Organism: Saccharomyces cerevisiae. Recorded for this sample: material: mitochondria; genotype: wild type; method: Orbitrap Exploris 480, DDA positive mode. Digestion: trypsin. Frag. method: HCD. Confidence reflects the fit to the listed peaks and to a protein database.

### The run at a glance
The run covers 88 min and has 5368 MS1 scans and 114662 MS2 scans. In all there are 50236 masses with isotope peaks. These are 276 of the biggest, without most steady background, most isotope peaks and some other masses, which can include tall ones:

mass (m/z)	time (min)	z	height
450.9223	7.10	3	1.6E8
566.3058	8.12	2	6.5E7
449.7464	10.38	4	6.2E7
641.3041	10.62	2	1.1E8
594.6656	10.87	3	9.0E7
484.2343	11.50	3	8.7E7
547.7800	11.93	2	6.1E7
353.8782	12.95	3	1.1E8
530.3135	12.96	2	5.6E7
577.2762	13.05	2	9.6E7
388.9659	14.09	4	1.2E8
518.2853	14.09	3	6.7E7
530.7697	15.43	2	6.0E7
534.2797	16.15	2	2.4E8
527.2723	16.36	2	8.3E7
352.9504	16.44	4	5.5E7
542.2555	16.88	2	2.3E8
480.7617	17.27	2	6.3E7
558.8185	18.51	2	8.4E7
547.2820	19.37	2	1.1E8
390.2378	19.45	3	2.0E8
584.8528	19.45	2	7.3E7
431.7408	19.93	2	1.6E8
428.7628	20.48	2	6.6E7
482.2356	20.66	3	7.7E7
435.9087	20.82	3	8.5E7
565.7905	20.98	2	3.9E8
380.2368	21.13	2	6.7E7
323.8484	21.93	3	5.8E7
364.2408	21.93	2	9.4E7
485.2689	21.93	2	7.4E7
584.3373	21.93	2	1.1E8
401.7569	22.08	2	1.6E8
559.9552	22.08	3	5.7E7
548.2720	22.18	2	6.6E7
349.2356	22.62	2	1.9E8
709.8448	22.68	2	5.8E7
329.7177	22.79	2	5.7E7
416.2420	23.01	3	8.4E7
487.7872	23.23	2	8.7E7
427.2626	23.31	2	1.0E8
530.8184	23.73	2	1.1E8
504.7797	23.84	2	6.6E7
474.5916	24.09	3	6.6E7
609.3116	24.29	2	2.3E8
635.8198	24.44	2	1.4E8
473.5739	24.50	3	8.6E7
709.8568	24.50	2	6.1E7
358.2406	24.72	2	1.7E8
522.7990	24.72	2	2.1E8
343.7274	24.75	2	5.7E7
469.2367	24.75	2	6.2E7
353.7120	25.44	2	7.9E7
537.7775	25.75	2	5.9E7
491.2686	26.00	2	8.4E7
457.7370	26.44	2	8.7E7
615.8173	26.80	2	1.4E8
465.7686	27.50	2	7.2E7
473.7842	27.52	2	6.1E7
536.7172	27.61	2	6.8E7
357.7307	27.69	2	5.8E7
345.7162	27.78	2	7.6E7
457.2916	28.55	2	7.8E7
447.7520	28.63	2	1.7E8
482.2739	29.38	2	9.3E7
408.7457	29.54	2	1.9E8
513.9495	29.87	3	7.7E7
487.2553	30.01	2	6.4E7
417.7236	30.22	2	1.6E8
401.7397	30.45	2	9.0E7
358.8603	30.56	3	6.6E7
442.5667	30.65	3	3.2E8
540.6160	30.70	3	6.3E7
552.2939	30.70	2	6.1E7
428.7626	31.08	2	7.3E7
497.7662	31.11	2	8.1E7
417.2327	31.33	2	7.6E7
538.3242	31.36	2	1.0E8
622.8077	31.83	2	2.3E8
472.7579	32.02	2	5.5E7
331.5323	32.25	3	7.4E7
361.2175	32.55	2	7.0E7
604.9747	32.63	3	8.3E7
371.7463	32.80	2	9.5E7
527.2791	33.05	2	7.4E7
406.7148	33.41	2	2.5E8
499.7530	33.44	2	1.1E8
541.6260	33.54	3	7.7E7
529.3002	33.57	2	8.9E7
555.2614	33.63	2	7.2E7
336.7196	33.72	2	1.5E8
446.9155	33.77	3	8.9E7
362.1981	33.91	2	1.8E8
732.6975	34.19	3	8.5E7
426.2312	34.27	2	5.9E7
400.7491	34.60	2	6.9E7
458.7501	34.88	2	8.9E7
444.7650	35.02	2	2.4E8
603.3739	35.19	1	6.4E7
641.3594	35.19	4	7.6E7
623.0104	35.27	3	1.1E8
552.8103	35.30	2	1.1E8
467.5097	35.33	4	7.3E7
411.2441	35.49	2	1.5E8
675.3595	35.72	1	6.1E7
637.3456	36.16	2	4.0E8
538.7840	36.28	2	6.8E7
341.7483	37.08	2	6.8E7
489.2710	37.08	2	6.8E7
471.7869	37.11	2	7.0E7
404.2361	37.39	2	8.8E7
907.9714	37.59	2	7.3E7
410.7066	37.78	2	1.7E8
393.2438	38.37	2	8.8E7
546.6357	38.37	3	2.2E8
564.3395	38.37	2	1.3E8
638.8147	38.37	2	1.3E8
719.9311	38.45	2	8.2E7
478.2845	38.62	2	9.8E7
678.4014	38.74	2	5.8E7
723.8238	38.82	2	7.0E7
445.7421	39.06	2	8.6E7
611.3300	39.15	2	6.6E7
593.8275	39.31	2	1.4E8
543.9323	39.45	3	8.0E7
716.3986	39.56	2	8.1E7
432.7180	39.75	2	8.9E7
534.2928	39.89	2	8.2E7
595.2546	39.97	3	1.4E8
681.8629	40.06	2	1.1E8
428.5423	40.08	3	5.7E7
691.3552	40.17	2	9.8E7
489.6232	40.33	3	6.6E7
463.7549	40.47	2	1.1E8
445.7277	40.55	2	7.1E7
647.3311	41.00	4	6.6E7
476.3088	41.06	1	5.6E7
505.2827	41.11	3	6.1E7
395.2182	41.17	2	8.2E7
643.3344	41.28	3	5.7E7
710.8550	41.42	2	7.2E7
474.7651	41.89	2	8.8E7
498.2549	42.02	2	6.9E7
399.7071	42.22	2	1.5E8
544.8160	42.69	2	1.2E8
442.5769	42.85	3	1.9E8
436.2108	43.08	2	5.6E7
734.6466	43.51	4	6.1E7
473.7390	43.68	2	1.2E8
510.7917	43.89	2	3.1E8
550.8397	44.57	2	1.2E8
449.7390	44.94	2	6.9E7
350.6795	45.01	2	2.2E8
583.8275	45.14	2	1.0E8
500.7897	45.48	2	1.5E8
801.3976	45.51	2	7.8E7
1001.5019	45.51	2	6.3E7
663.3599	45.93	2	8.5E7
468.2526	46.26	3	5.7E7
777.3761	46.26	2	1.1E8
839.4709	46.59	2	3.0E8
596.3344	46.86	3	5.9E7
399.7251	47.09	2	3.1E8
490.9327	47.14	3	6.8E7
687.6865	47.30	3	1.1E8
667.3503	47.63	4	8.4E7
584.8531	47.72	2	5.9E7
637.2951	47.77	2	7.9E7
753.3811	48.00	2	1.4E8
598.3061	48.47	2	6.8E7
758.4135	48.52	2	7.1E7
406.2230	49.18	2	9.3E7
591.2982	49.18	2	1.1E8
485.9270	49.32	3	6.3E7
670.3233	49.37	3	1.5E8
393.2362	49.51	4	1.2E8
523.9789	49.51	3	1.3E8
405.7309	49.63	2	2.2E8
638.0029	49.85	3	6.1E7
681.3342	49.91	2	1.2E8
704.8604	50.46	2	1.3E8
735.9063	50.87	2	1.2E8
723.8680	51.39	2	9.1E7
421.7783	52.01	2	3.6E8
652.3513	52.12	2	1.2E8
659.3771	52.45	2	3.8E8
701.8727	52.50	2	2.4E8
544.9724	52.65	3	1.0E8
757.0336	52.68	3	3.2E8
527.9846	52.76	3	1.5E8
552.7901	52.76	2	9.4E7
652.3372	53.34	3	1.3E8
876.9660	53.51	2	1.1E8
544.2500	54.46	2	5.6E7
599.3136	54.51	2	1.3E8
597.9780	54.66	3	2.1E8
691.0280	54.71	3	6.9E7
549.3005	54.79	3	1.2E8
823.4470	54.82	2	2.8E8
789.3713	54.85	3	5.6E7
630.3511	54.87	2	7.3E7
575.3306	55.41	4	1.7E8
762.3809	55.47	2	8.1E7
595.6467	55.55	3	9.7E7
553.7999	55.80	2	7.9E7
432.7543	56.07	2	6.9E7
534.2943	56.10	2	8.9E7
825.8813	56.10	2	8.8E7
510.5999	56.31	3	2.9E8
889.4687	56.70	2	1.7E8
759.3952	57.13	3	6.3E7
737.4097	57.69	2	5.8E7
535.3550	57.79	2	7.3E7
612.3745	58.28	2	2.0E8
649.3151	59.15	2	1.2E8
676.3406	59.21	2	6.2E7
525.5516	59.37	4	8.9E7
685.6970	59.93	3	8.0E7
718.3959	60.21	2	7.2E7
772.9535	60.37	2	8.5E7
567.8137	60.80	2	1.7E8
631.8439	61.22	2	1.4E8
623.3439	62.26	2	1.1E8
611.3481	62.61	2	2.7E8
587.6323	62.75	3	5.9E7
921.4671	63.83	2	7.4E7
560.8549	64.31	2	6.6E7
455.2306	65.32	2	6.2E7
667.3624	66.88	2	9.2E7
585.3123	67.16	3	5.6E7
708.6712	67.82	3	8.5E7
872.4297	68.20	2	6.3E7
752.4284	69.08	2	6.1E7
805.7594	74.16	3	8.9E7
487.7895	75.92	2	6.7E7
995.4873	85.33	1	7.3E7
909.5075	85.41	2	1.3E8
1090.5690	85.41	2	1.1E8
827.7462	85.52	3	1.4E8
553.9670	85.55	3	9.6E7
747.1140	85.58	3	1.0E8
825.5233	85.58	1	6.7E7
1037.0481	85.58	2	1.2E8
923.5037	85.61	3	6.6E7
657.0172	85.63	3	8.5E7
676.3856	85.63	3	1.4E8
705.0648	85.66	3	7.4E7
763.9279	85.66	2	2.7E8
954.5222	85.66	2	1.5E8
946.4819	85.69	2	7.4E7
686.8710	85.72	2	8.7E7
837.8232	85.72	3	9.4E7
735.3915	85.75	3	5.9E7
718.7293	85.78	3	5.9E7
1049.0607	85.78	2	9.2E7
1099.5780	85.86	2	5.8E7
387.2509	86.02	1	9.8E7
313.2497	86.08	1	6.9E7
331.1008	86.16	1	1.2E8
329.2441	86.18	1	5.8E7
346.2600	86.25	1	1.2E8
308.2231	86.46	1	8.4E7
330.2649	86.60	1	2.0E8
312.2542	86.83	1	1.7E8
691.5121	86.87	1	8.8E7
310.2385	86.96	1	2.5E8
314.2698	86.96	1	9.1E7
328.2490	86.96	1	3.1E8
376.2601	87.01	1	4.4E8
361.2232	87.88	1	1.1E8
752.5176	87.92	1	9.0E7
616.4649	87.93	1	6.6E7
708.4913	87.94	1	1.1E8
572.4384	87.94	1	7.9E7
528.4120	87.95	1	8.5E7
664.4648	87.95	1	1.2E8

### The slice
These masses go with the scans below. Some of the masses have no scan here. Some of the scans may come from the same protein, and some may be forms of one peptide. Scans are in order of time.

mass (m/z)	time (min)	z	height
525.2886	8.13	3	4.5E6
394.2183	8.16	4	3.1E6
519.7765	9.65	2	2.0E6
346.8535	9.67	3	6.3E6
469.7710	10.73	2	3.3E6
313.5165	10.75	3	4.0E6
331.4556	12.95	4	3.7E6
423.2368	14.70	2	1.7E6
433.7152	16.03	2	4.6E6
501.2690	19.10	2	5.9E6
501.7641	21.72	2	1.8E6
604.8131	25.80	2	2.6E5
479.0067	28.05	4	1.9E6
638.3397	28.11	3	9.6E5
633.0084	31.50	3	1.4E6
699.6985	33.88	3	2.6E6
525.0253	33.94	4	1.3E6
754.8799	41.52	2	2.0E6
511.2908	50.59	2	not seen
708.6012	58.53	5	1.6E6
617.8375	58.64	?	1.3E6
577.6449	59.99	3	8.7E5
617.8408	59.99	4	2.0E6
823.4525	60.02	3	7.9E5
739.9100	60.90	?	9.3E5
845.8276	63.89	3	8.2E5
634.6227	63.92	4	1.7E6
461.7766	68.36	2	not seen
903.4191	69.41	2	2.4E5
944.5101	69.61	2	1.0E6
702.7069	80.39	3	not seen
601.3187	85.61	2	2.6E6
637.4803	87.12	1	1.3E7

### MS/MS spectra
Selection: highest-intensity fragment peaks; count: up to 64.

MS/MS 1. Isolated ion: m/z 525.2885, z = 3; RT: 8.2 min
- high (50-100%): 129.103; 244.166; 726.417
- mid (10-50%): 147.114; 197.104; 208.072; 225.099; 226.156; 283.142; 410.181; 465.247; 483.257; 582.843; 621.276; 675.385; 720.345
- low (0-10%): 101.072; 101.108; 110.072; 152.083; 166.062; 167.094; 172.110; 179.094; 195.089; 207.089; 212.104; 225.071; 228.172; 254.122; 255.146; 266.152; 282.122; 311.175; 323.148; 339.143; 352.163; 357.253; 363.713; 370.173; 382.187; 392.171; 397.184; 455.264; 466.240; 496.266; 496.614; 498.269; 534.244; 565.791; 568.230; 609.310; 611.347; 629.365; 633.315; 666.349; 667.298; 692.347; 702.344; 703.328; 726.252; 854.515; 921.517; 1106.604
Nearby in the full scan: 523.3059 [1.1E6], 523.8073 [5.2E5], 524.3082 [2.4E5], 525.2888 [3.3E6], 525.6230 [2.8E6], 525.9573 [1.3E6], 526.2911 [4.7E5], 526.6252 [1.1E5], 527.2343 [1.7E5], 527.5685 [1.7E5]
Peptide call: SHGGAPNVKPGQSLPK
Confidence: secure, 99%
Could also be: -
From: C-1-tetrahydrofolate synthase, mitochondrial (MIS1, P09440)
Identified fragments: 147.114 -> y1 | 244.166 -> y2 | 357.253 -> y3 | 629.365 -> y6 | 726.417 -> y7 | 363.713 -> y7²⁺ | 854.515 -> y8 | 582.843 -> y11²⁺ | 675.385 -> y14²⁺ | 225.099 -> b2 | 282.122 -> b3 | 339.143 -> b4 | 410.181 -> b5 | 254.122 -> b6²⁺ | 621.276 -> b7 | 720.345 -> b8 | 565.791 -> b12²⁺ | 609.310 -> b13²⁺ | 129.103 -> y1-H2O | 226.156 -> y2-H2O | 207.089 -> b2-H2O | 392.171 -> b5-H2O | 352.163 -> b8-NH3²⁺ | 197.104 -> a2 | 382.187 -> a5 | 692.347 -> a8 | 167.094 -> internal HG-CO | 195.089 -> internal HG | 212.104 -> internal PN | 228.172 -> internal VK | 283.142 -> internal APN | 311.175 -> internal PNV | 323.148 -> internal HGGA | 370.173 -> internal PGQS | 483.257 -> internal PGQSL | 101.072 -> immonium Q | 101.108 -> immonium K | 110.072 -> immonium H

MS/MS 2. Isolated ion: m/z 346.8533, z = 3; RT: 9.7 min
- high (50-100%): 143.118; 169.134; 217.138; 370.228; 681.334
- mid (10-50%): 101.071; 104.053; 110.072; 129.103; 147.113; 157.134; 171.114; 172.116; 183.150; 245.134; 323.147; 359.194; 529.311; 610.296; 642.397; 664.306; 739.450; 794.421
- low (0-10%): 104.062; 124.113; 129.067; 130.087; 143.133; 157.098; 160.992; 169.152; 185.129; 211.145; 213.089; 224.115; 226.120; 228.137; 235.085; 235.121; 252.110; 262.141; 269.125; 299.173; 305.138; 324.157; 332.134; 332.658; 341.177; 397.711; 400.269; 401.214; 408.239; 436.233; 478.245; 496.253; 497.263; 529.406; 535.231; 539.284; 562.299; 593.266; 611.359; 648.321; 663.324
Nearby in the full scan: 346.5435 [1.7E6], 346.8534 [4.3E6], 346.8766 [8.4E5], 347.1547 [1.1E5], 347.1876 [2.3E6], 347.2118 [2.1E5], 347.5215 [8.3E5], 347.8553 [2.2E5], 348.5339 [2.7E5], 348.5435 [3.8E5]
Peptide call: IMLANHPDK
Confidence: secure, 99%
Could also be: -
From: Mitochondrial import inner membrane translocase subunit TIM14 (PAM18, Q07914)
Identified fragments: 147.113 -> y1 | 262.141 -> y2 | 359.194 -> y3 | 496.253 -> y4 | 610.296 -> y5 | 681.334 -> y6 | 794.421 -> y7 | 397.711 -> y7²⁺ | 245.134 -> b2 | 129.103 -> y1-H2O | 130.087 -> y1-NH3 | 478.245 -> y4-H2O | 593.266 -> y5-NH3 | 664.306 -> y6-NH3 | 332.658 -> y6-NH3²⁺ | 217.138 -> a2 | 341.177 -> p-NH3³⁺ | 157.134 -> internal LA-CO | 185.129 -> internal LA | 213.089 -> internal PD | 224.115 -> internal NH-CO | 235.121 -> internal HP | 252.110 -> internal NH | 299.173 -> internal LAN | 323.147 -> internal ANH | 436.233 -> internal LANH | 104.053 -> immonium M | 110.072 -> immonium H

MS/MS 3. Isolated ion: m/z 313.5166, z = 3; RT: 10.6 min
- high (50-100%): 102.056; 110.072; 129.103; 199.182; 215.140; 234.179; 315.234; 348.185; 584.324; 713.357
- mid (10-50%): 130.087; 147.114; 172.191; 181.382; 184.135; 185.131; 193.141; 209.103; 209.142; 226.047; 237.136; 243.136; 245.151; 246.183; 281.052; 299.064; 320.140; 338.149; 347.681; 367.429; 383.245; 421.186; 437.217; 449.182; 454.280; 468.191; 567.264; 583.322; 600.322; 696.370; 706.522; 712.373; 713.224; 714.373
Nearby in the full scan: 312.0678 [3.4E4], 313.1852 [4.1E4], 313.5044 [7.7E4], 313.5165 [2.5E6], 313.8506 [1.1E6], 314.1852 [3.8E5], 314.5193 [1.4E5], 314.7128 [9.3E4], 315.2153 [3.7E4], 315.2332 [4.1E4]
Peptide call: LLEEAHVK
Confidence: secure, 99%
Could also be: -
From: C-1-tetrahydrofolate synthase, mitochondrial (MIS1, P09440)
Identified fragments: 147.114 -> y1 | 246.183 -> y2 | 383.245 -> y3 | 454.280 -> y4 | 583.322 -> y5 | 712.373 -> y6 | 129.103 -> y1-H2O | 130.087 -> y1-NH3 | 347.681 -> y6-H2O²⁺ | 199.182 -> a2 | 320.140 -> internal EAH-H2O | 338.149 -> internal EAH | 437.217 -> internal EAHV | 102.056 -> immonium E | 110.072 -> immonium H

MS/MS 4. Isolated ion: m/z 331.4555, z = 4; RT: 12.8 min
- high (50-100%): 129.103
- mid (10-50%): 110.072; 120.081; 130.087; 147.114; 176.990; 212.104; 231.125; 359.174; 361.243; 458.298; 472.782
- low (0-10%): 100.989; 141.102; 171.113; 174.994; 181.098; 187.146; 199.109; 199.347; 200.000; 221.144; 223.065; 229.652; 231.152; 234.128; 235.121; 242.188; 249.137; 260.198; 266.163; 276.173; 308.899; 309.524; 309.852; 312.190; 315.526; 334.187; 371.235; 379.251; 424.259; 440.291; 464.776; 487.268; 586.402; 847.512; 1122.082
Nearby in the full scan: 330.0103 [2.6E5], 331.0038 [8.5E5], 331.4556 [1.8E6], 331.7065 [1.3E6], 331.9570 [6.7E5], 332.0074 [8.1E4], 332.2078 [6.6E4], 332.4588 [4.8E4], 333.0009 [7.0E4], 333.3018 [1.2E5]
Peptide call: LKHPNFKPTLK
Confidence: secure, 99%
Could also be: -
From: C-1-tetrahydrofolate synthase, mitochondrial (MIS1, P09440)
Identified fragments: 147.114 -> y1 | 260.198 -> y2 | 361.243 -> y3 | 458.298 -> y4 | 229.652 -> y4²⁺ | 586.402 -> y5 | 847.512 -> y7 | 424.259 -> y7²⁺ | 472.782 -> y8²⁺ | 315.526 -> y8³⁺ | 242.188 -> b2 | 379.251 -> b3 | 129.103 -> y1-H2O | 130.087 -> y1-NH3 | 440.291 -> y4-H2O | 221.144 -> y4-NH3²⁺ | 359.174 -> internal PNF | 487.268 -> internal PNFK | 110.072 -> immonium H | 120.081 -> immonium F

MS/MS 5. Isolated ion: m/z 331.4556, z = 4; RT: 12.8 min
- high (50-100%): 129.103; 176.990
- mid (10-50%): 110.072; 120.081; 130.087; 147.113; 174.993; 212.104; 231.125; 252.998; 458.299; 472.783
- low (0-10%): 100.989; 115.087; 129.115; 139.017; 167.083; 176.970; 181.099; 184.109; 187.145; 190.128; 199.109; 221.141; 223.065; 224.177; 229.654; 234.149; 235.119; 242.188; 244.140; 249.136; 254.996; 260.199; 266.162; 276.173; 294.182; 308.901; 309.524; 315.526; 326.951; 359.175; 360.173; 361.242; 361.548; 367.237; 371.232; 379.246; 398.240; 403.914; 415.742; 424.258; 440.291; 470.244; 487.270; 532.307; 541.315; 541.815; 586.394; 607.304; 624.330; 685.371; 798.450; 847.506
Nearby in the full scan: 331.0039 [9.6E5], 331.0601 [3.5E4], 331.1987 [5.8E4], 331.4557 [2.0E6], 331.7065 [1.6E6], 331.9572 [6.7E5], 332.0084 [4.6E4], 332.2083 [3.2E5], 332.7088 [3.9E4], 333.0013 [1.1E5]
Same precursor as scan 4 and at about the same time. Recurring here: that scan's y3, y4, y4²⁺, y5, y7, y7²⁺, y8²⁺ and y8³⁺.
Peptide call: LKHPNFKPTLK
Confidence: secure, 99%
Could also be: -
From: C-1-tetrahydrofolate synthase, mitochondrial (MIS1, P09440)
Identified fragments: 147.113 -> y1 | 260.199 -> y2 | 361.242 -> y3 | 458.299 -> y4 | 229.654 -> y4²⁺ | 586.394 -> y5 | 367.237 -> y6²⁺ | 847.506 -> y7 | 424.258 -> y7²⁺ | 472.783 -> y8²⁺ | 315.526 -> y8³⁺ | 541.315 -> y9²⁺ | 403.914 -> y10³⁺ | 242.188 -> b2 | 379.246 -> b3 | 190.128 -> b3²⁺ | 532.307 -> b9²⁺ | 129.103 -> y1-H2O | 130.087 -> y1-NH3 | 440.291 -> y4-H2O | 221.141 -> y4-NH3²⁺ | 415.742 -> y7-NH3²⁺ | 224.177 -> b2-H2O | 326.951 -> p-H2O⁴⁺ | 359.175 -> internal PNF | 487.270 -> internal PNFK | 685.371 -> internal PNFKPT | 110.072 -> immonium H | 120.081 -> immonium F | 541.815 -> y9²⁺ isotope

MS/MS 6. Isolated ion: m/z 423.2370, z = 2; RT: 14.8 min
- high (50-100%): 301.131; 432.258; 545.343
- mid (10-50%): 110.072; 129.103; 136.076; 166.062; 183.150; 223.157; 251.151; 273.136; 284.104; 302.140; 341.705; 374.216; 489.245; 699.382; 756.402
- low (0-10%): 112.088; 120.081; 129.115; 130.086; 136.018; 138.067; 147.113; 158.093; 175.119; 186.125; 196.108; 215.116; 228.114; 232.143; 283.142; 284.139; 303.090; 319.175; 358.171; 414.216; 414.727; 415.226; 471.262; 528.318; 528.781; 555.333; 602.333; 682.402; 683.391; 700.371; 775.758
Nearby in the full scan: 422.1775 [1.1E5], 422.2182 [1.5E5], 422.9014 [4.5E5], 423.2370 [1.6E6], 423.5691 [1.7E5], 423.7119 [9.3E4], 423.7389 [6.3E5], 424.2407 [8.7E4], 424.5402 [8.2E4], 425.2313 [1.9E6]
Peptide call: YHILSGR
Confidence: secure, 99%
Could also be: -
From: C-1-tetrahydrofolate synthase, mitochondrial (MIS1, P09440)
Identified fragments: 175.119 -> y1 | 232.143 -> y2 | 319.175 -> y3 | 432.258 -> y4 | 545.343 -> y5 | 682.402 -> y6 | 341.705 -> y6²⁺ | 301.131 -> b2 | 414.216 -> b3 | 158.093 -> y1-NH3 | 215.116 -> y2-NH3 | 528.318 -> y5-NH3 | 273.136 -> a2 | 414.727 -> p-NH3²⁺ | 223.157 -> internal HI-CO | 251.151 -> internal HI | 110.072 -> immonium H | 112.088 -> immonium R-NH3 | 129.115 -> immonium R | 136.076 -> immonium Y

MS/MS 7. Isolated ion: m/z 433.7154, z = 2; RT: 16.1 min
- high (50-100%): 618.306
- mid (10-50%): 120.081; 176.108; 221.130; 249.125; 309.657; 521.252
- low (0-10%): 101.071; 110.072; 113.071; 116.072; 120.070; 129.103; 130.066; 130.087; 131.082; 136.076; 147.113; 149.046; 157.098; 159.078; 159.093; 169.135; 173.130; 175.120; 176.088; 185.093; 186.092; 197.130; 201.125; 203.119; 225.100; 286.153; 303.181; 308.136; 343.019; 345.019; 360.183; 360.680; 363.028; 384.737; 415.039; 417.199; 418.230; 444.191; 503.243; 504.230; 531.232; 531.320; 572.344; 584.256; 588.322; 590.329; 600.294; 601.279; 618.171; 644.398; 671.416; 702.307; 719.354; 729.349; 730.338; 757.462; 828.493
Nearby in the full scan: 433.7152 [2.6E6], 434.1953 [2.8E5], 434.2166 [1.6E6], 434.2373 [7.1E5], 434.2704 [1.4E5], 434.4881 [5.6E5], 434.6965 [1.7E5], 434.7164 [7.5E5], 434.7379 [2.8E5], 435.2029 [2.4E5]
Peptide call: FTPSMQR
Confidence: secure, 99%
Could also be: -
From: C-1-tetrahydrofolate synthase, mitochondrial (MIS1, P09440) (or a close relative)
Identified fragments: 175.120 -> y1 | 303.181 -> y2 | 521.252 -> y4 | 618.306 -> y5 | 309.657 -> y5²⁺ | 719.354 -> y6 | 360.183 -> y6²⁺ | 249.125 -> b2 | 286.153 -> y2-NH3 | 503.243 -> y4-H2O | 504.230 -> y4-NH3 | 600.294 -> y5-H2O | 601.279 -> y5-NH3 | 221.130 -> a2 | 157.098 -> internal PS-CO | 185.093 -> internal PS | 444.191 -> internal PSMQ | 101.071 -> immonium Q | 120.081 -> immonium F

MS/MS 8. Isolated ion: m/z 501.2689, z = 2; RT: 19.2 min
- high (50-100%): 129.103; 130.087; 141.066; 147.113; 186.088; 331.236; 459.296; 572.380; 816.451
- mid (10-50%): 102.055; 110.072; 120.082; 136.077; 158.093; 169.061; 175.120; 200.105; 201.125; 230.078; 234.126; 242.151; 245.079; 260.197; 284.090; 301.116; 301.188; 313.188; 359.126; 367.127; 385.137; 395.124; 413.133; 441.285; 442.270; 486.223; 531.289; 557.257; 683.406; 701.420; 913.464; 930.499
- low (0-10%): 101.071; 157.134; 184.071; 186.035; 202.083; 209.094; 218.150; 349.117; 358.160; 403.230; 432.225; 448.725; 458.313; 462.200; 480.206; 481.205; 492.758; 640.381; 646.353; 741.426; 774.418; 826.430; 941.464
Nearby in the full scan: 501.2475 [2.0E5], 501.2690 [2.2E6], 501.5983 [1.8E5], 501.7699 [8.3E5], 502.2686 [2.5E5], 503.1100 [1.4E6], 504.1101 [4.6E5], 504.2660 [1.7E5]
Peptide call: ANDEIQAIK
Confidence: secure, 99%
Could also be: -
From: C-1-tetrahydrofolate synthase, mitochondrial (MIS1, P09440)
Identified fragments: 147.113 -> y1 | 260.197 -> y2 | 331.236 -> y3 | 459.296 -> y4 | 572.380 -> y5 | 701.420 -> y6 | 816.451 -> y7 | 930.499 -> y8 | 186.088 -> b2 | 301.116 -> b3 | 129.103 -> y1-H2O | 130.087 -> y1-NH3 | 441.285 -> y4-H2O | 442.270 -> y4-NH3 | 683.406 -> y6-H2O | 913.464 -> y8-NH3 | 169.061 -> b2-NH3 | 284.090 -> b3-NH3 | 413.133 -> b4-NH3 | 158.093 -> a2 | 492.758 -> p-NH3²⁺ | 200.105 -> internal QA | 202.083 -> internal ND-CO | 230.078 -> internal ND | 242.151 -> internal IQ | 245.079 -> internal DE | 313.188 -> internal IQA | 358.160 -> internal DEI | 486.223 -> internal DEIQ | 101.071 -> immonium Q | 102.055 -> immonium E

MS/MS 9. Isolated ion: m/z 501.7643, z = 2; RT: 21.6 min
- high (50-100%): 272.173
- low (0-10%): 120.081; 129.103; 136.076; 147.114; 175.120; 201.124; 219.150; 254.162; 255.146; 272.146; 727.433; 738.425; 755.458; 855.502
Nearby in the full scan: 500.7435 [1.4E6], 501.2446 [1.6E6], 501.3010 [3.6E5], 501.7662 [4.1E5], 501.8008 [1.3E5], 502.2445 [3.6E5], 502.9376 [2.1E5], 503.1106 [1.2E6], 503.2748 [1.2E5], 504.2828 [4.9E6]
Peptide call: AN[+0.9840]DEIQAIK
Confidence: outside chance, 25%
Could also be: -
From: C-1-tetrahydrofolate synthase, mitochondrial (MIS1, P09440), if the peptide is right
Identified fragments: 147.114 -> y1 | 129.103 -> y1-H2O

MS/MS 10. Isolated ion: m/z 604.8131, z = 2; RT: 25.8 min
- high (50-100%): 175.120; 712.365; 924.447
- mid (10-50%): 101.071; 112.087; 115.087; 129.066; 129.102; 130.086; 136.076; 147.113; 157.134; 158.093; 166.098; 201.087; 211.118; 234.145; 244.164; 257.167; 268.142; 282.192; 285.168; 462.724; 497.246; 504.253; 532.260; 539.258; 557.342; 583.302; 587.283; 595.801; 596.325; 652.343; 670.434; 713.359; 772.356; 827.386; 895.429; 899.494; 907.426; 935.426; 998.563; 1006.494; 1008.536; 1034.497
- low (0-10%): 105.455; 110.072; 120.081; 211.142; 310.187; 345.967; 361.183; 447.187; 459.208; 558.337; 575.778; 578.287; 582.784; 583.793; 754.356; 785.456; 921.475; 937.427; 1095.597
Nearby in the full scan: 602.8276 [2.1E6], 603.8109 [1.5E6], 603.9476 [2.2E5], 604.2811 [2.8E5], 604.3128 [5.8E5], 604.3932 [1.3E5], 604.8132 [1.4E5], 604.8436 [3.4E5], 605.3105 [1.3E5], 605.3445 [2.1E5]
Peptide call: GARPDSSTYVR
Confidence: probable, 90%
Could also be: -
From: C-1-tetrahydrofolate synthase, mitochondrial (MIS1, P09440)
Identified fragments: 175.120 -> y1 | 712.365 -> y6 | 827.386 -> y7 | 924.447 -> y8 | 462.724 -> y8²⁺ | 129.066 -> b2 | 285.168 -> b3 | 497.246 -> b5 | 772.356 -> b8 | 935.426 -> b9 | 1034.497 -> b10 | 158.093 -> y1-NH3 | 907.426 -> y8-NH3 | 532.260 -> y9-NH3²⁺ | 268.142 -> b3-NH3 | 754.356 -> b8-H2O | 459.208 -> b9-H2O²⁺ | 101.071 -> a2 | 1006.494 -> a10 | 595.801 -> p-H2O²⁺ | 112.087 -> immonium R-NH3 | 136.076 -> immonium Y

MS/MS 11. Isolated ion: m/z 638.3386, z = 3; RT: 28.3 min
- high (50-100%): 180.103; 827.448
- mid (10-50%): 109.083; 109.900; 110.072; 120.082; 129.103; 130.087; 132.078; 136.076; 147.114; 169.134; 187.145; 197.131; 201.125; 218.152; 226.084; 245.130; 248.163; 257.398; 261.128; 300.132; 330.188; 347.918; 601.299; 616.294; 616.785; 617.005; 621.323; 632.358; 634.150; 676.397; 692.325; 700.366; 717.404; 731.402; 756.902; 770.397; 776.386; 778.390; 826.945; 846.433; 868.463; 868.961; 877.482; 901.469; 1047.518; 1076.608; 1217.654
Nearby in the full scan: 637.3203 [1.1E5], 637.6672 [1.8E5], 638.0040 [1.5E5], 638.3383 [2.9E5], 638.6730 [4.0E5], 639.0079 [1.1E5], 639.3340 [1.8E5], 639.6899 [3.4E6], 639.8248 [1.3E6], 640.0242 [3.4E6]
Peptide call: IM[+15.9949]LANHPDKGGSPFLATK
Confidence: probable, 90%
Could also be: -
From: Mitochondrial import inner membrane translocase subunit TIM14 (PAM18, Q07914)
Identified fragments: 147.114 -> y1 | 248.163 -> y2 | 676.397 -> y6 | 877.482 -> y9 | 1217.654 -> y12 | 770.397 -> y15²⁺ | 826.945 -> y16²⁺ | 261.128 -> b2 | 129.103 -> y1-H2O | 130.087 -> y1-NH3 | 330.188 -> y6-NH3²⁺ | 197.131 -> b2-CH4SO | 632.358 -> b6-CH4SO | 776.386 -> b7-NH3 | 617.005 -> p-CH4SO³⁺ | 110.072 -> immonium H | 120.082 -> immonium F | 827.448 -> y16²⁺ isotope

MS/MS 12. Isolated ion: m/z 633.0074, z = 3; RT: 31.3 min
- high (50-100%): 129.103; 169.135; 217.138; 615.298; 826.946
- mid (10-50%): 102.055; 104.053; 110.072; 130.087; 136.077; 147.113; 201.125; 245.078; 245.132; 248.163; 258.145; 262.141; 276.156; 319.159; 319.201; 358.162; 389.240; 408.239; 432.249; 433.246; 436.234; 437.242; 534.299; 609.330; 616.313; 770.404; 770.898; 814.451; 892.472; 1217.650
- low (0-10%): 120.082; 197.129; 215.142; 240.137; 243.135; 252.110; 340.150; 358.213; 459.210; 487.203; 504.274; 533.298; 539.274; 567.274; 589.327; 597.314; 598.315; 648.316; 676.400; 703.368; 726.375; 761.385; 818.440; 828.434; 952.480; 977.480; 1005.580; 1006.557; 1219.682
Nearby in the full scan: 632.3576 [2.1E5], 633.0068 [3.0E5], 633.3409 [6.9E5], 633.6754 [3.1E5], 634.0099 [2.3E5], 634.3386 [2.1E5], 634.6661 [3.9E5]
Against scan 11, this peptide measures about 15.99 Da lighter. Shared peaks include scan 11's y1, y2, y6, y12, y15²⁺ and y16²⁺. Moved by the same mass: scan 11's b2 to 245.132.
Peptide call: IMLANHPDKGGSPFLATK
Confidence: secure, 99%
Could also be: -
From: Mitochondrial import inner membrane translocase subunit TIM14 (PAM18, Q07914)
Identified fragments: 147.113 -> y1 | 248.163 -> y2 | 319.201 -> y3 | 676.400 -> y6 | 1005.580 -> y10 | 1217.650 -> y12 | 609.330 -> y12²⁺ | 770.404 -> y15²⁺ | 826.946 -> y16²⁺ | 892.472 -> y17²⁺ | 245.132 -> b2 | 358.213 -> b3 | 539.274 -> b10²⁺ | 129.103 -> y1-H2O | 130.087 -> y1-NH3 | 726.375 -> y14-NH3²⁺ | 761.385 -> y15-H2O²⁺ | 818.440 -> y16-NH3²⁺ | 217.138 -> a2 | 252.110 -> internal NH | 433.246 -> internal FLAT | 436.234 -> internal LANH | 104.053 -> immonium M | 110.072 -> immonium H | 120.082 -> immonium F

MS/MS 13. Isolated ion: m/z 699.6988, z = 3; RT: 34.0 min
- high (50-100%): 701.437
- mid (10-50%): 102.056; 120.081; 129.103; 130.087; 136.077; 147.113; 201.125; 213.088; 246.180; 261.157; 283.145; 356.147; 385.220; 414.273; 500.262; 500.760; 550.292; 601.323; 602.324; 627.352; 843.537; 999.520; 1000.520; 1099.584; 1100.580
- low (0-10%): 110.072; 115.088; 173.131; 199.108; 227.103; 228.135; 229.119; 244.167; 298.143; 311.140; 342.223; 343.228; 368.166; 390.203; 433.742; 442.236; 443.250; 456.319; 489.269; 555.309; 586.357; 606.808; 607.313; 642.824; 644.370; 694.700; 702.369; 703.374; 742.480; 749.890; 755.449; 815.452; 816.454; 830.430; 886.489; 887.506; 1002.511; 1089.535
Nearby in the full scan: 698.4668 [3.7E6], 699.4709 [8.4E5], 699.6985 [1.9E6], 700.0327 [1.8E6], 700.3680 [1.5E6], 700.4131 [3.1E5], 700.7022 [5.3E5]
Peptide call: RLDIEKEDPDALTPEEVK
Confidence: secure, 99%
Could also be: -
From: C-1-tetrahydrofolate synthase, mitochondrial (MIS1, P09440)
Identified fragments: 147.113 -> y1 | 246.180 -> y2 | 601.323 -> y5 | 702.369 -> y6 | 815.452 -> y7 | 886.489 -> y8 | 607.313 -> y11²⁺ | 385.220 -> b3 | 627.352 -> b5 | 755.449 -> b6 | 999.520 -> b8 | 500.262 -> b8²⁺ | 129.103 -> y1-H2O | 130.087 -> y1-NH3 | 433.742 -> b7-H2O²⁺ | 356.147 -> internal PEE | 102.056 -> immonium E

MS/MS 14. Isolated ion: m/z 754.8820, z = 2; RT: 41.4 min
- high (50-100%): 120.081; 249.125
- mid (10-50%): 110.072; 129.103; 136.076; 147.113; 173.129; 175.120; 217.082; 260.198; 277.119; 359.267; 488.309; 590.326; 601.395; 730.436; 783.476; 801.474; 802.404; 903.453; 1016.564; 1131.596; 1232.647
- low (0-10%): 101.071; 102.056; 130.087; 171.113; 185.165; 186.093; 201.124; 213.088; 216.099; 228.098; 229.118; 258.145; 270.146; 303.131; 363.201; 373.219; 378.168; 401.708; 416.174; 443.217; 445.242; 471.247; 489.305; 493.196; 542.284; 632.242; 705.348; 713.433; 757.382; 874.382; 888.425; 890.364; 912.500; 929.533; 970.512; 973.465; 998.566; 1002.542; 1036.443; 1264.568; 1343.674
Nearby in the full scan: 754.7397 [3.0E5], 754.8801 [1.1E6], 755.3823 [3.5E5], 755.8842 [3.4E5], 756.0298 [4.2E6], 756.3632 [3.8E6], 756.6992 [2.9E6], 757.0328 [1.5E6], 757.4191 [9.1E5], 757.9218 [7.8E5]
Peptide call: FETDSQAEIEVIK
Confidence: secure, 99%
Could also be: -
From: C-1-tetrahydrofolate synthase, mitochondrial (MIS1, P09440)
Identified fragments: 147.113 -> y1 | 260.198 -> y2 | 359.267 -> y3 | 488.309 -> y4 | 601.395 -> y5 | 730.436 -> y6 | 801.474 -> y7 | 929.533 -> y8 | 1016.564 -> y9 | 1131.596 -> y10 | 1232.647 -> y11 | 277.119 -> b2 | 378.168 -> b3 | 493.196 -> b4 | 129.103 -> y1-H2O | 130.087 -> y1-NH3 | 912.500 -> y8-NH3 | 998.566 -> y9-H2O | 1343.674 -> y12-H2O | 890.364 -> b8-H2O | 249.125 -> a2 | 201.124 -> internal EV-CO | 216.099 -> internal SQ | 217.082 -> internal TD | 229.118 -> internal EV | 443.217 -> internal AEIE | 471.247 -> internal EIEV | 101.071 -> immonium Q | 102.056 -> immonium E | 120.081 -> immonium F

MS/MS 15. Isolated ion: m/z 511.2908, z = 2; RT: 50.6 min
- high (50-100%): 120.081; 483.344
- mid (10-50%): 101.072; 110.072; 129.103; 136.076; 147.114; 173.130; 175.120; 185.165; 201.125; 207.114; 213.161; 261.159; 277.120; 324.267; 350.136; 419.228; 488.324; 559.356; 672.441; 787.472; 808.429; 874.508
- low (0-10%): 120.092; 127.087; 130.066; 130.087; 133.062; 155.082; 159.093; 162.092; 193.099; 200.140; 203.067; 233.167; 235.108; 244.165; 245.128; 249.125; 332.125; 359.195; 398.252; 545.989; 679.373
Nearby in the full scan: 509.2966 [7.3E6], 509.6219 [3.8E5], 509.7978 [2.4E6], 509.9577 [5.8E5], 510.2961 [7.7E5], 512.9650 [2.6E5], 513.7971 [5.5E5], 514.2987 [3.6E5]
Peptide call: FSDIAILSR
Confidence: secure, 99%
Could also be: -
From: ATP-dependent DNA helicase HMI1, mitochondrial (HMI1, Q12039)
Identified fragments: 175.120 -> y1 | 488.324 -> y4 | 559.356 -> y5 | 672.441 -> y6 | 787.472 -> y7 | 874.508 -> y8 | 235.108 -> b2 | 350.136 -> b3 | 245.128 -> y2-NH3 | 332.125 -> b3-H2O | 207.114 -> a2 | 120.081 -> immonium F

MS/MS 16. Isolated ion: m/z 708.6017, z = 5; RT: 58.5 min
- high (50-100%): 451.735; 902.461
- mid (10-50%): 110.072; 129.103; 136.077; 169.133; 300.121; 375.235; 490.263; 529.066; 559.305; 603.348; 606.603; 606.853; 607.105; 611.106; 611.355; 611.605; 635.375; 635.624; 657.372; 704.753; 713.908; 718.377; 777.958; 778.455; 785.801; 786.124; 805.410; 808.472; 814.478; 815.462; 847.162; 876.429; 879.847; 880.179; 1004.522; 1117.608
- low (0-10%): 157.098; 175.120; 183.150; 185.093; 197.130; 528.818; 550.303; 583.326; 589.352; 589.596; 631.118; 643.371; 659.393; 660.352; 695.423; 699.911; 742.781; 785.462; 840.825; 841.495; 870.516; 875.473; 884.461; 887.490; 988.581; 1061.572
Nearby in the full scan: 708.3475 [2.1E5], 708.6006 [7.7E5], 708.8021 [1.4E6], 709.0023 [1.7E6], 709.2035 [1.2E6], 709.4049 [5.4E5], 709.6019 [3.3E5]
Peptide call: RQFVESEKLPVIKPLPLHLESPVPSDIDISR
Confidence: secure, 99%
Could also be: -
From: C-1-tetrahydrofolate synthase, mitochondrial (MIS1, P09440)
Identified fragments: 175.120 -> y1 | 375.235 -> y3 | 490.263 -> y4 | 603.348 -> y5 | 718.377 -> y6 | 805.410 -> y7 | 902.461 -> y8 | 451.735 -> y8²⁺ | 660.352 -> b5 | 876.429 -> b7 | 1004.522 -> b8 | 1117.608 -> b9 | 559.305 -> b9²⁺ | 657.372 -> b11²⁺ | 713.908 -> b12²⁺ | 777.958 -> b13²⁺ | 704.753 -> b18³⁺ | 785.462 -> b20³⁺ | 814.478 -> b21³⁺ | 879.847 -> b23³⁺ | 884.461 -> y8-H2O | 550.303 -> b9-H2O²⁺ | 157.098 -> internal SP-CO | 169.133 -> internal PV-CO | 185.093 -> internal SP | 197.130 -> internal PV | 300.121 -> internal PSD | 110.072 -> immonium H | 778.455 -> b13²⁺ isotope | 785.801 -> b20³⁺ isotope | 880.179 -> b23³⁺ isotope

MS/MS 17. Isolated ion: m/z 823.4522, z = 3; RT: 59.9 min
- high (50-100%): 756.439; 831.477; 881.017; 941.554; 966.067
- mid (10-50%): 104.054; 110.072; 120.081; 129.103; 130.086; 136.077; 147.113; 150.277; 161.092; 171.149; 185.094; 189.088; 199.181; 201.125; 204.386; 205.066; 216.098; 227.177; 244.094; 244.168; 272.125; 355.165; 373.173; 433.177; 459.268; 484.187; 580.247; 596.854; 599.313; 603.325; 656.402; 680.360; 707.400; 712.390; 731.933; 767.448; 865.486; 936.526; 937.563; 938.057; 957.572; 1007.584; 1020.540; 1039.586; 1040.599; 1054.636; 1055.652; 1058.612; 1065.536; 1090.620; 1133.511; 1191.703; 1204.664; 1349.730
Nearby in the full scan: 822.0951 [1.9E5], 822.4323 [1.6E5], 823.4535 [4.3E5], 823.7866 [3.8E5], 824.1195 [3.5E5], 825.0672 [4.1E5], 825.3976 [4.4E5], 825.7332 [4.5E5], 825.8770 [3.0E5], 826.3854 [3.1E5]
Peptide call: STTTM[+15.9949]GLVQALSAHLGKPSIANVR
Confidence: secure, 99%
Could also be: -
From: C-1-tetrahydrofolate synthase, mitochondrial (MIS1, P09440)
Identified fragments: 459.268 -> y4 | 756.439 -> y7 | 941.554 -> y9 | 1054.636 -> y10 | 1191.703 -> y11 | 731.933 -> y14²⁺ | 767.448 -> y15²⁺ | 831.477 -> y16²⁺ | 881.017 -> y17²⁺ | 937.563 -> y18²⁺ | 966.067 -> y19²⁺ | 1039.586 -> y20²⁺ | 189.088 -> b2 | 1007.584 -> y20-CH4SO²⁺ | 272.125 -> b3-H2O | 373.173 -> b4-H2O | 161.092 -> a2 | 185.094 -> internal PS | 201.125 -> internal LS | 205.066 -> internal M[+15.9949]G | 104.054 -> immonium M | 110.072 -> immonium H | 938.057 -> y18²⁺ isotope

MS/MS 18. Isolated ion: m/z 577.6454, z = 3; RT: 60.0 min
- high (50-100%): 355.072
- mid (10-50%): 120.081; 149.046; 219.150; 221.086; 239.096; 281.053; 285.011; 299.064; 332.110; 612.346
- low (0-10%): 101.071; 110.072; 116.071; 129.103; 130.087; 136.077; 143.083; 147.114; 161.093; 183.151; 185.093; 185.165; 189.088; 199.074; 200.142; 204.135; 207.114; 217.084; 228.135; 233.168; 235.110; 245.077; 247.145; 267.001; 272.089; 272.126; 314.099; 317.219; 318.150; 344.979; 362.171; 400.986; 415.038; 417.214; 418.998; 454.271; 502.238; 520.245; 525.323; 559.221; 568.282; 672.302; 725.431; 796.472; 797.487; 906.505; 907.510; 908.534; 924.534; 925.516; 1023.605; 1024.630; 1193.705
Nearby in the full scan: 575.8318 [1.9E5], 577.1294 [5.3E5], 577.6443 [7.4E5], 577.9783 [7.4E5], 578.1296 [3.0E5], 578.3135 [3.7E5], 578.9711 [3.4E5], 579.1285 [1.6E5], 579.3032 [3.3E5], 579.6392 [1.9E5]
Relative to scan 17, this peptide measures about 737.42 Da lighter. Shared peaks include that scan's b2. Moved by the same mass: scan 17's y9 to 204.135 (y2 here), y10 to 317.219 (y3 here), y11 to 454.271 (y4 here).
Peptide call: STTTM[+15.9949]GLVQALSAHLGK
Confidence: secure, 99%
Could also be: -
From: C-1-tetrahydrofolate synthase, mitochondrial (MIS1, P09440)
Identified fragments: 147.114 -> y1 | 204.135 -> y2 | 317.219 -> y3 | 454.271 -> y4 | 525.323 -> y5 | 612.346 -> y6 | 725.431 -> y7 | 796.472 -> y8 | 924.534 -> y9 | 1023.605 -> y10 | 1193.705 -> y12 | 189.088 -> b2 | 129.103 -> y1-H2O | 130.087 -> y1-NH3 | 906.505 -> y9-H2O | 907.510 -> y9-NH3 | 272.126 -> b3-H2O | 161.093 -> a2 | 101.071 -> immonium Q | 110.072 -> immonium H

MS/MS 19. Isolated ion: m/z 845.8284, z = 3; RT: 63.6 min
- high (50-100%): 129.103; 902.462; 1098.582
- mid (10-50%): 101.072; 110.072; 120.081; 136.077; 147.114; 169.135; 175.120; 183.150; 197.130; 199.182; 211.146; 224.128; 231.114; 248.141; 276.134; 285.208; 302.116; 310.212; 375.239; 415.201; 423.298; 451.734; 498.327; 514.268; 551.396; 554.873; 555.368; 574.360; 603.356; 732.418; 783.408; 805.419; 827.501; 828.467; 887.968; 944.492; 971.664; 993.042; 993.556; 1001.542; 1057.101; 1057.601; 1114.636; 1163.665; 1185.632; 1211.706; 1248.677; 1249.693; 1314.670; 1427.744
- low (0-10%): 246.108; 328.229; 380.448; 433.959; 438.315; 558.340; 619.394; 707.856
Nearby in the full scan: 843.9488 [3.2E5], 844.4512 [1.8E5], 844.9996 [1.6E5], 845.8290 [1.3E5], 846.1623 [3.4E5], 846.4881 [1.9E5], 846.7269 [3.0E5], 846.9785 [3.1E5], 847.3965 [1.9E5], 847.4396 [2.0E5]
Relative to scan 16, this peptide measures about 1003.51 Da lighter. The peaks in common include scan 16's y1, y3, y5, y7, y8 and y8²⁺.
Peptide call: LPVIKPLPLHLESPVPSDIDISR
Confidence: secure, 99%
Could also be: -
From: C-1-tetrahydrofolate synthase, mitochondrial (MIS1, P09440)
Identified fragments: 175.120 -> y1 | 375.239 -> y3 | 603.356 -> y5 | 805.419 -> y7 | 902.462 -> y8 | 451.734 -> y8²⁺ | 1001.542 -> y9 | 1098.582 -> y10 | 1185.632 -> y11 | 1314.670 -> y12 | 1427.744 -> y13 | 887.968 -> y16²⁺ | 993.042 -> y18²⁺ | 1057.101 -> y19²⁺ | 1211.706 -> y22²⁺ | 211.146 -> b2 | 310.212 -> b3 | 423.298 -> b4 | 551.396 -> b5 | 971.664 -> b9 | 554.873 -> b10²⁺ | 183.150 -> a2 | 169.135 -> internal PV-CO | 197.130 -> internal PV | 558.340 -> internal PLPLH | 110.072 -> immonium H | 1057.601 -> y19²⁺ isotope

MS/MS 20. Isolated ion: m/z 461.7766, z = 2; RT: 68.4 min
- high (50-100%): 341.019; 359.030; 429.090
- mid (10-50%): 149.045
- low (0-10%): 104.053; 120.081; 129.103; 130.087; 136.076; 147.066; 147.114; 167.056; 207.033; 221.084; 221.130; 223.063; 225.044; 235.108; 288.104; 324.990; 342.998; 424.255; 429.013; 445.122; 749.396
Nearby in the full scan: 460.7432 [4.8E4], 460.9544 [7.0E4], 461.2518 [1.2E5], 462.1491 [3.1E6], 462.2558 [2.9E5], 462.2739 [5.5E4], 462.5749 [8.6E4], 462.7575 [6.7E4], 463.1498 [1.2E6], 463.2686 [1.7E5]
Peptide call: unknown

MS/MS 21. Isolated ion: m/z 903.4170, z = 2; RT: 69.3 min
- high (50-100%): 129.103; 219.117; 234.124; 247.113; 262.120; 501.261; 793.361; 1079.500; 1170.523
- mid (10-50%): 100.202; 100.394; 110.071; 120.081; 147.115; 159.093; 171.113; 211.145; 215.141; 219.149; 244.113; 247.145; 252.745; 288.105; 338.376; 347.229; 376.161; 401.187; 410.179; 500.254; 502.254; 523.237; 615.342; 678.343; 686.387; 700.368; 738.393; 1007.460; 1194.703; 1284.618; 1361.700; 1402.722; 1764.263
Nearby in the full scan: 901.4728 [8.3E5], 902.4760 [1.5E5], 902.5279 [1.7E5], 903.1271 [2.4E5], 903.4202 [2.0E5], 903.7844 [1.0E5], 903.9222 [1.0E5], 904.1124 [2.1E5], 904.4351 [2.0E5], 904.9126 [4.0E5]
Peptide call: NFNFLYDVN[+0.9840]SSIEDK
Confidence: secure, 98%
Could also be: -
From: C-1-tetrahydrofolate synthase, mitochondrial (MIS1, P09440)
Identified fragments: 147.115 -> y1 | 678.343 -> y6 | 793.361 -> y7 | 1007.460 -> y9 | 1170.523 -> y10 | 262.120 -> b2 | 376.161 -> b3 | 523.237 -> b4 | 129.103 -> y1-H2O | 244.113 -> b2-H2O | 234.124 -> a2 | 120.081 -> immonium F

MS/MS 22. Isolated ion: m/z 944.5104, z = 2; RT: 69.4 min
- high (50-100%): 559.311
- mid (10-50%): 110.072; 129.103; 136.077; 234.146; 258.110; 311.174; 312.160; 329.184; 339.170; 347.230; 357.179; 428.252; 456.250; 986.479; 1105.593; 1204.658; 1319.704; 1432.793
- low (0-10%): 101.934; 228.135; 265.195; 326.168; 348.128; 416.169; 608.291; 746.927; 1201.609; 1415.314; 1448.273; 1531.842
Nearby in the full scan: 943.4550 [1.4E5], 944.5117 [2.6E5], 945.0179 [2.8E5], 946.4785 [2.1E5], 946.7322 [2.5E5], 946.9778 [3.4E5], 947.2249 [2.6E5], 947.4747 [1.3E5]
Peptide call: EGAVVIDVGINYVPDISK
Confidence: secure, 99%
Could also be: -
From: C-1-tetrahydrofolate synthase, mitochondrial (MIS1, P09440)
Identified fragments: 234.146 -> y2 | 347.230 -> y3 | 559.311 -> y5 | 1105.593 -> y10 | 1204.658 -> y11 | 1531.842 -> y14 | 258.110 -> b3 | 357.179 -> b4 | 456.250 -> b5 | 129.103 -> y1-H2O | 339.170 -> b4-H2O | 329.184 -> a4 | 428.252 -> a5 | 228.135 -> internal IN | 136.077 -> immonium Y

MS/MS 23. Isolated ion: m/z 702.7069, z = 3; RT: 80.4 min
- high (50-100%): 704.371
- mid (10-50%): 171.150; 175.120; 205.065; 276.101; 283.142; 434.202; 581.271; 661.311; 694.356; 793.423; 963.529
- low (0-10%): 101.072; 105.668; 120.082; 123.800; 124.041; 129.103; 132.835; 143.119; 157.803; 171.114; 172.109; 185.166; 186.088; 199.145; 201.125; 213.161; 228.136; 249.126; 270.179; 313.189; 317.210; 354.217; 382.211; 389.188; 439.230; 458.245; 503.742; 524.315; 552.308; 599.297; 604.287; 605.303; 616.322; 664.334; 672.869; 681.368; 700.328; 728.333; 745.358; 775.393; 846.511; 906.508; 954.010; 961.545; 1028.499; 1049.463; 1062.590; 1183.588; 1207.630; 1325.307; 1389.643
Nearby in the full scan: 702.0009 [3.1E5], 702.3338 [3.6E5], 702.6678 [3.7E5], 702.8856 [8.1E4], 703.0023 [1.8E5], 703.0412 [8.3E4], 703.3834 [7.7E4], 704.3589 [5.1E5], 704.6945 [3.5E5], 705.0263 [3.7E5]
Peptide call: not identified

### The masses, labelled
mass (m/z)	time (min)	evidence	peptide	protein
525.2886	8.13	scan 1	SHGGAPNVKPGQSLPK	MIS1
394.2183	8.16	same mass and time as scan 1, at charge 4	SHGGAPNVKPGQSLPK	MIS1
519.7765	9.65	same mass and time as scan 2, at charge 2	IMLANHPDK	PAM18
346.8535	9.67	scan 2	IMLANHPDK	PAM18
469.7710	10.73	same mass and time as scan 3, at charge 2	LLEEAHVK	MIS1
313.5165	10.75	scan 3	LLEEAHVK	MIS1
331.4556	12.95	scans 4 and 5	LKHPNFKPTLK	MIS1
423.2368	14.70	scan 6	YHILSGR	MIS1
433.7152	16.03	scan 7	FTPSMQR	MIS1 (or a close relative)
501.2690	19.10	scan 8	ANDEIQAIK	MIS1
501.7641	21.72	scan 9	AN[+0.9840]DEIQAIK (only a guess)	MIS1, if the peptide is right
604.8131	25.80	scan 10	GARPDSSTYVR	MIS1
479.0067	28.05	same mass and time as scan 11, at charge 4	IM[+15.9949]LANHPDKGGSPFLATK	PAM18
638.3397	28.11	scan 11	IM[+15.9949]LANHPDKGGSPFLATK	PAM18
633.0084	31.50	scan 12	IMLANHPDKGGSPFLATK	PAM18
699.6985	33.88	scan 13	RLDIEKEDPDALTPEEVK	MIS1
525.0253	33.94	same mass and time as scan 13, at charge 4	RLDIEKEDPDALTPEEVK	MIS1
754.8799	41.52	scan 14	FETDSQAEIEVIK	MIS1
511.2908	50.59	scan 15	FSDIAILSR	HMI1
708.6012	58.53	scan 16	RQFVESEKLPVIKPLPLHLESPVPSDIDISR	MIS1
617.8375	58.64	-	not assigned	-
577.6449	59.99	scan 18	STTTM[+15.9949]GLVQALSAHLGK	MIS1
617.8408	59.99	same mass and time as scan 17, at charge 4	STTTM[+15.9949]GLVQALSAHLGKPSIANVR	MIS1
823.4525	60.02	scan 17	STTTM[+15.9949]GLVQALSAHLGKPSIANVR	MIS1
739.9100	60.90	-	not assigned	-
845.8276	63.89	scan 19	LPVIKPLPLHLESPVPSDIDISR	MIS1
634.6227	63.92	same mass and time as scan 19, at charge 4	LPVIKPLPLHLESPVPSDIDISR	MIS1
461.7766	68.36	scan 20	not assigned	-
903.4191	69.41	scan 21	NFNFLYDVN[+0.9840]SSIEDK	MIS1
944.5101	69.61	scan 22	EGAVVIDVGINYVPDISK	MIS1
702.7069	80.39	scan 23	not assigned	-
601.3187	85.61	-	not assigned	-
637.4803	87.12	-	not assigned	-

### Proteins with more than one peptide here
- Scans 1, 3, 4, 5, 6, 7, 8, 10, 13, 14, 16, 17, 18, 19, 21 and 22: 15 peptides of C-1-tetrahydrofolate synthase, mitochondrial (MIS1, P09440). These scans cover residues 35-41, 51-70, 75-85, 184-191, 258-275, 322-352, 415-438, 518-524, 528-545, 747-762, 800-812 and 852-866 of its 975 residues. 1 of the peptides could also come from a close relative. Scan 9 may belong here too.
- Scans 2, 11 and 12: 2 peptides of Mitochondrial import inner membrane translocase subunit TIM14 (PAM18, Q07914). These scans cover residues 136-153 of its 168 residues.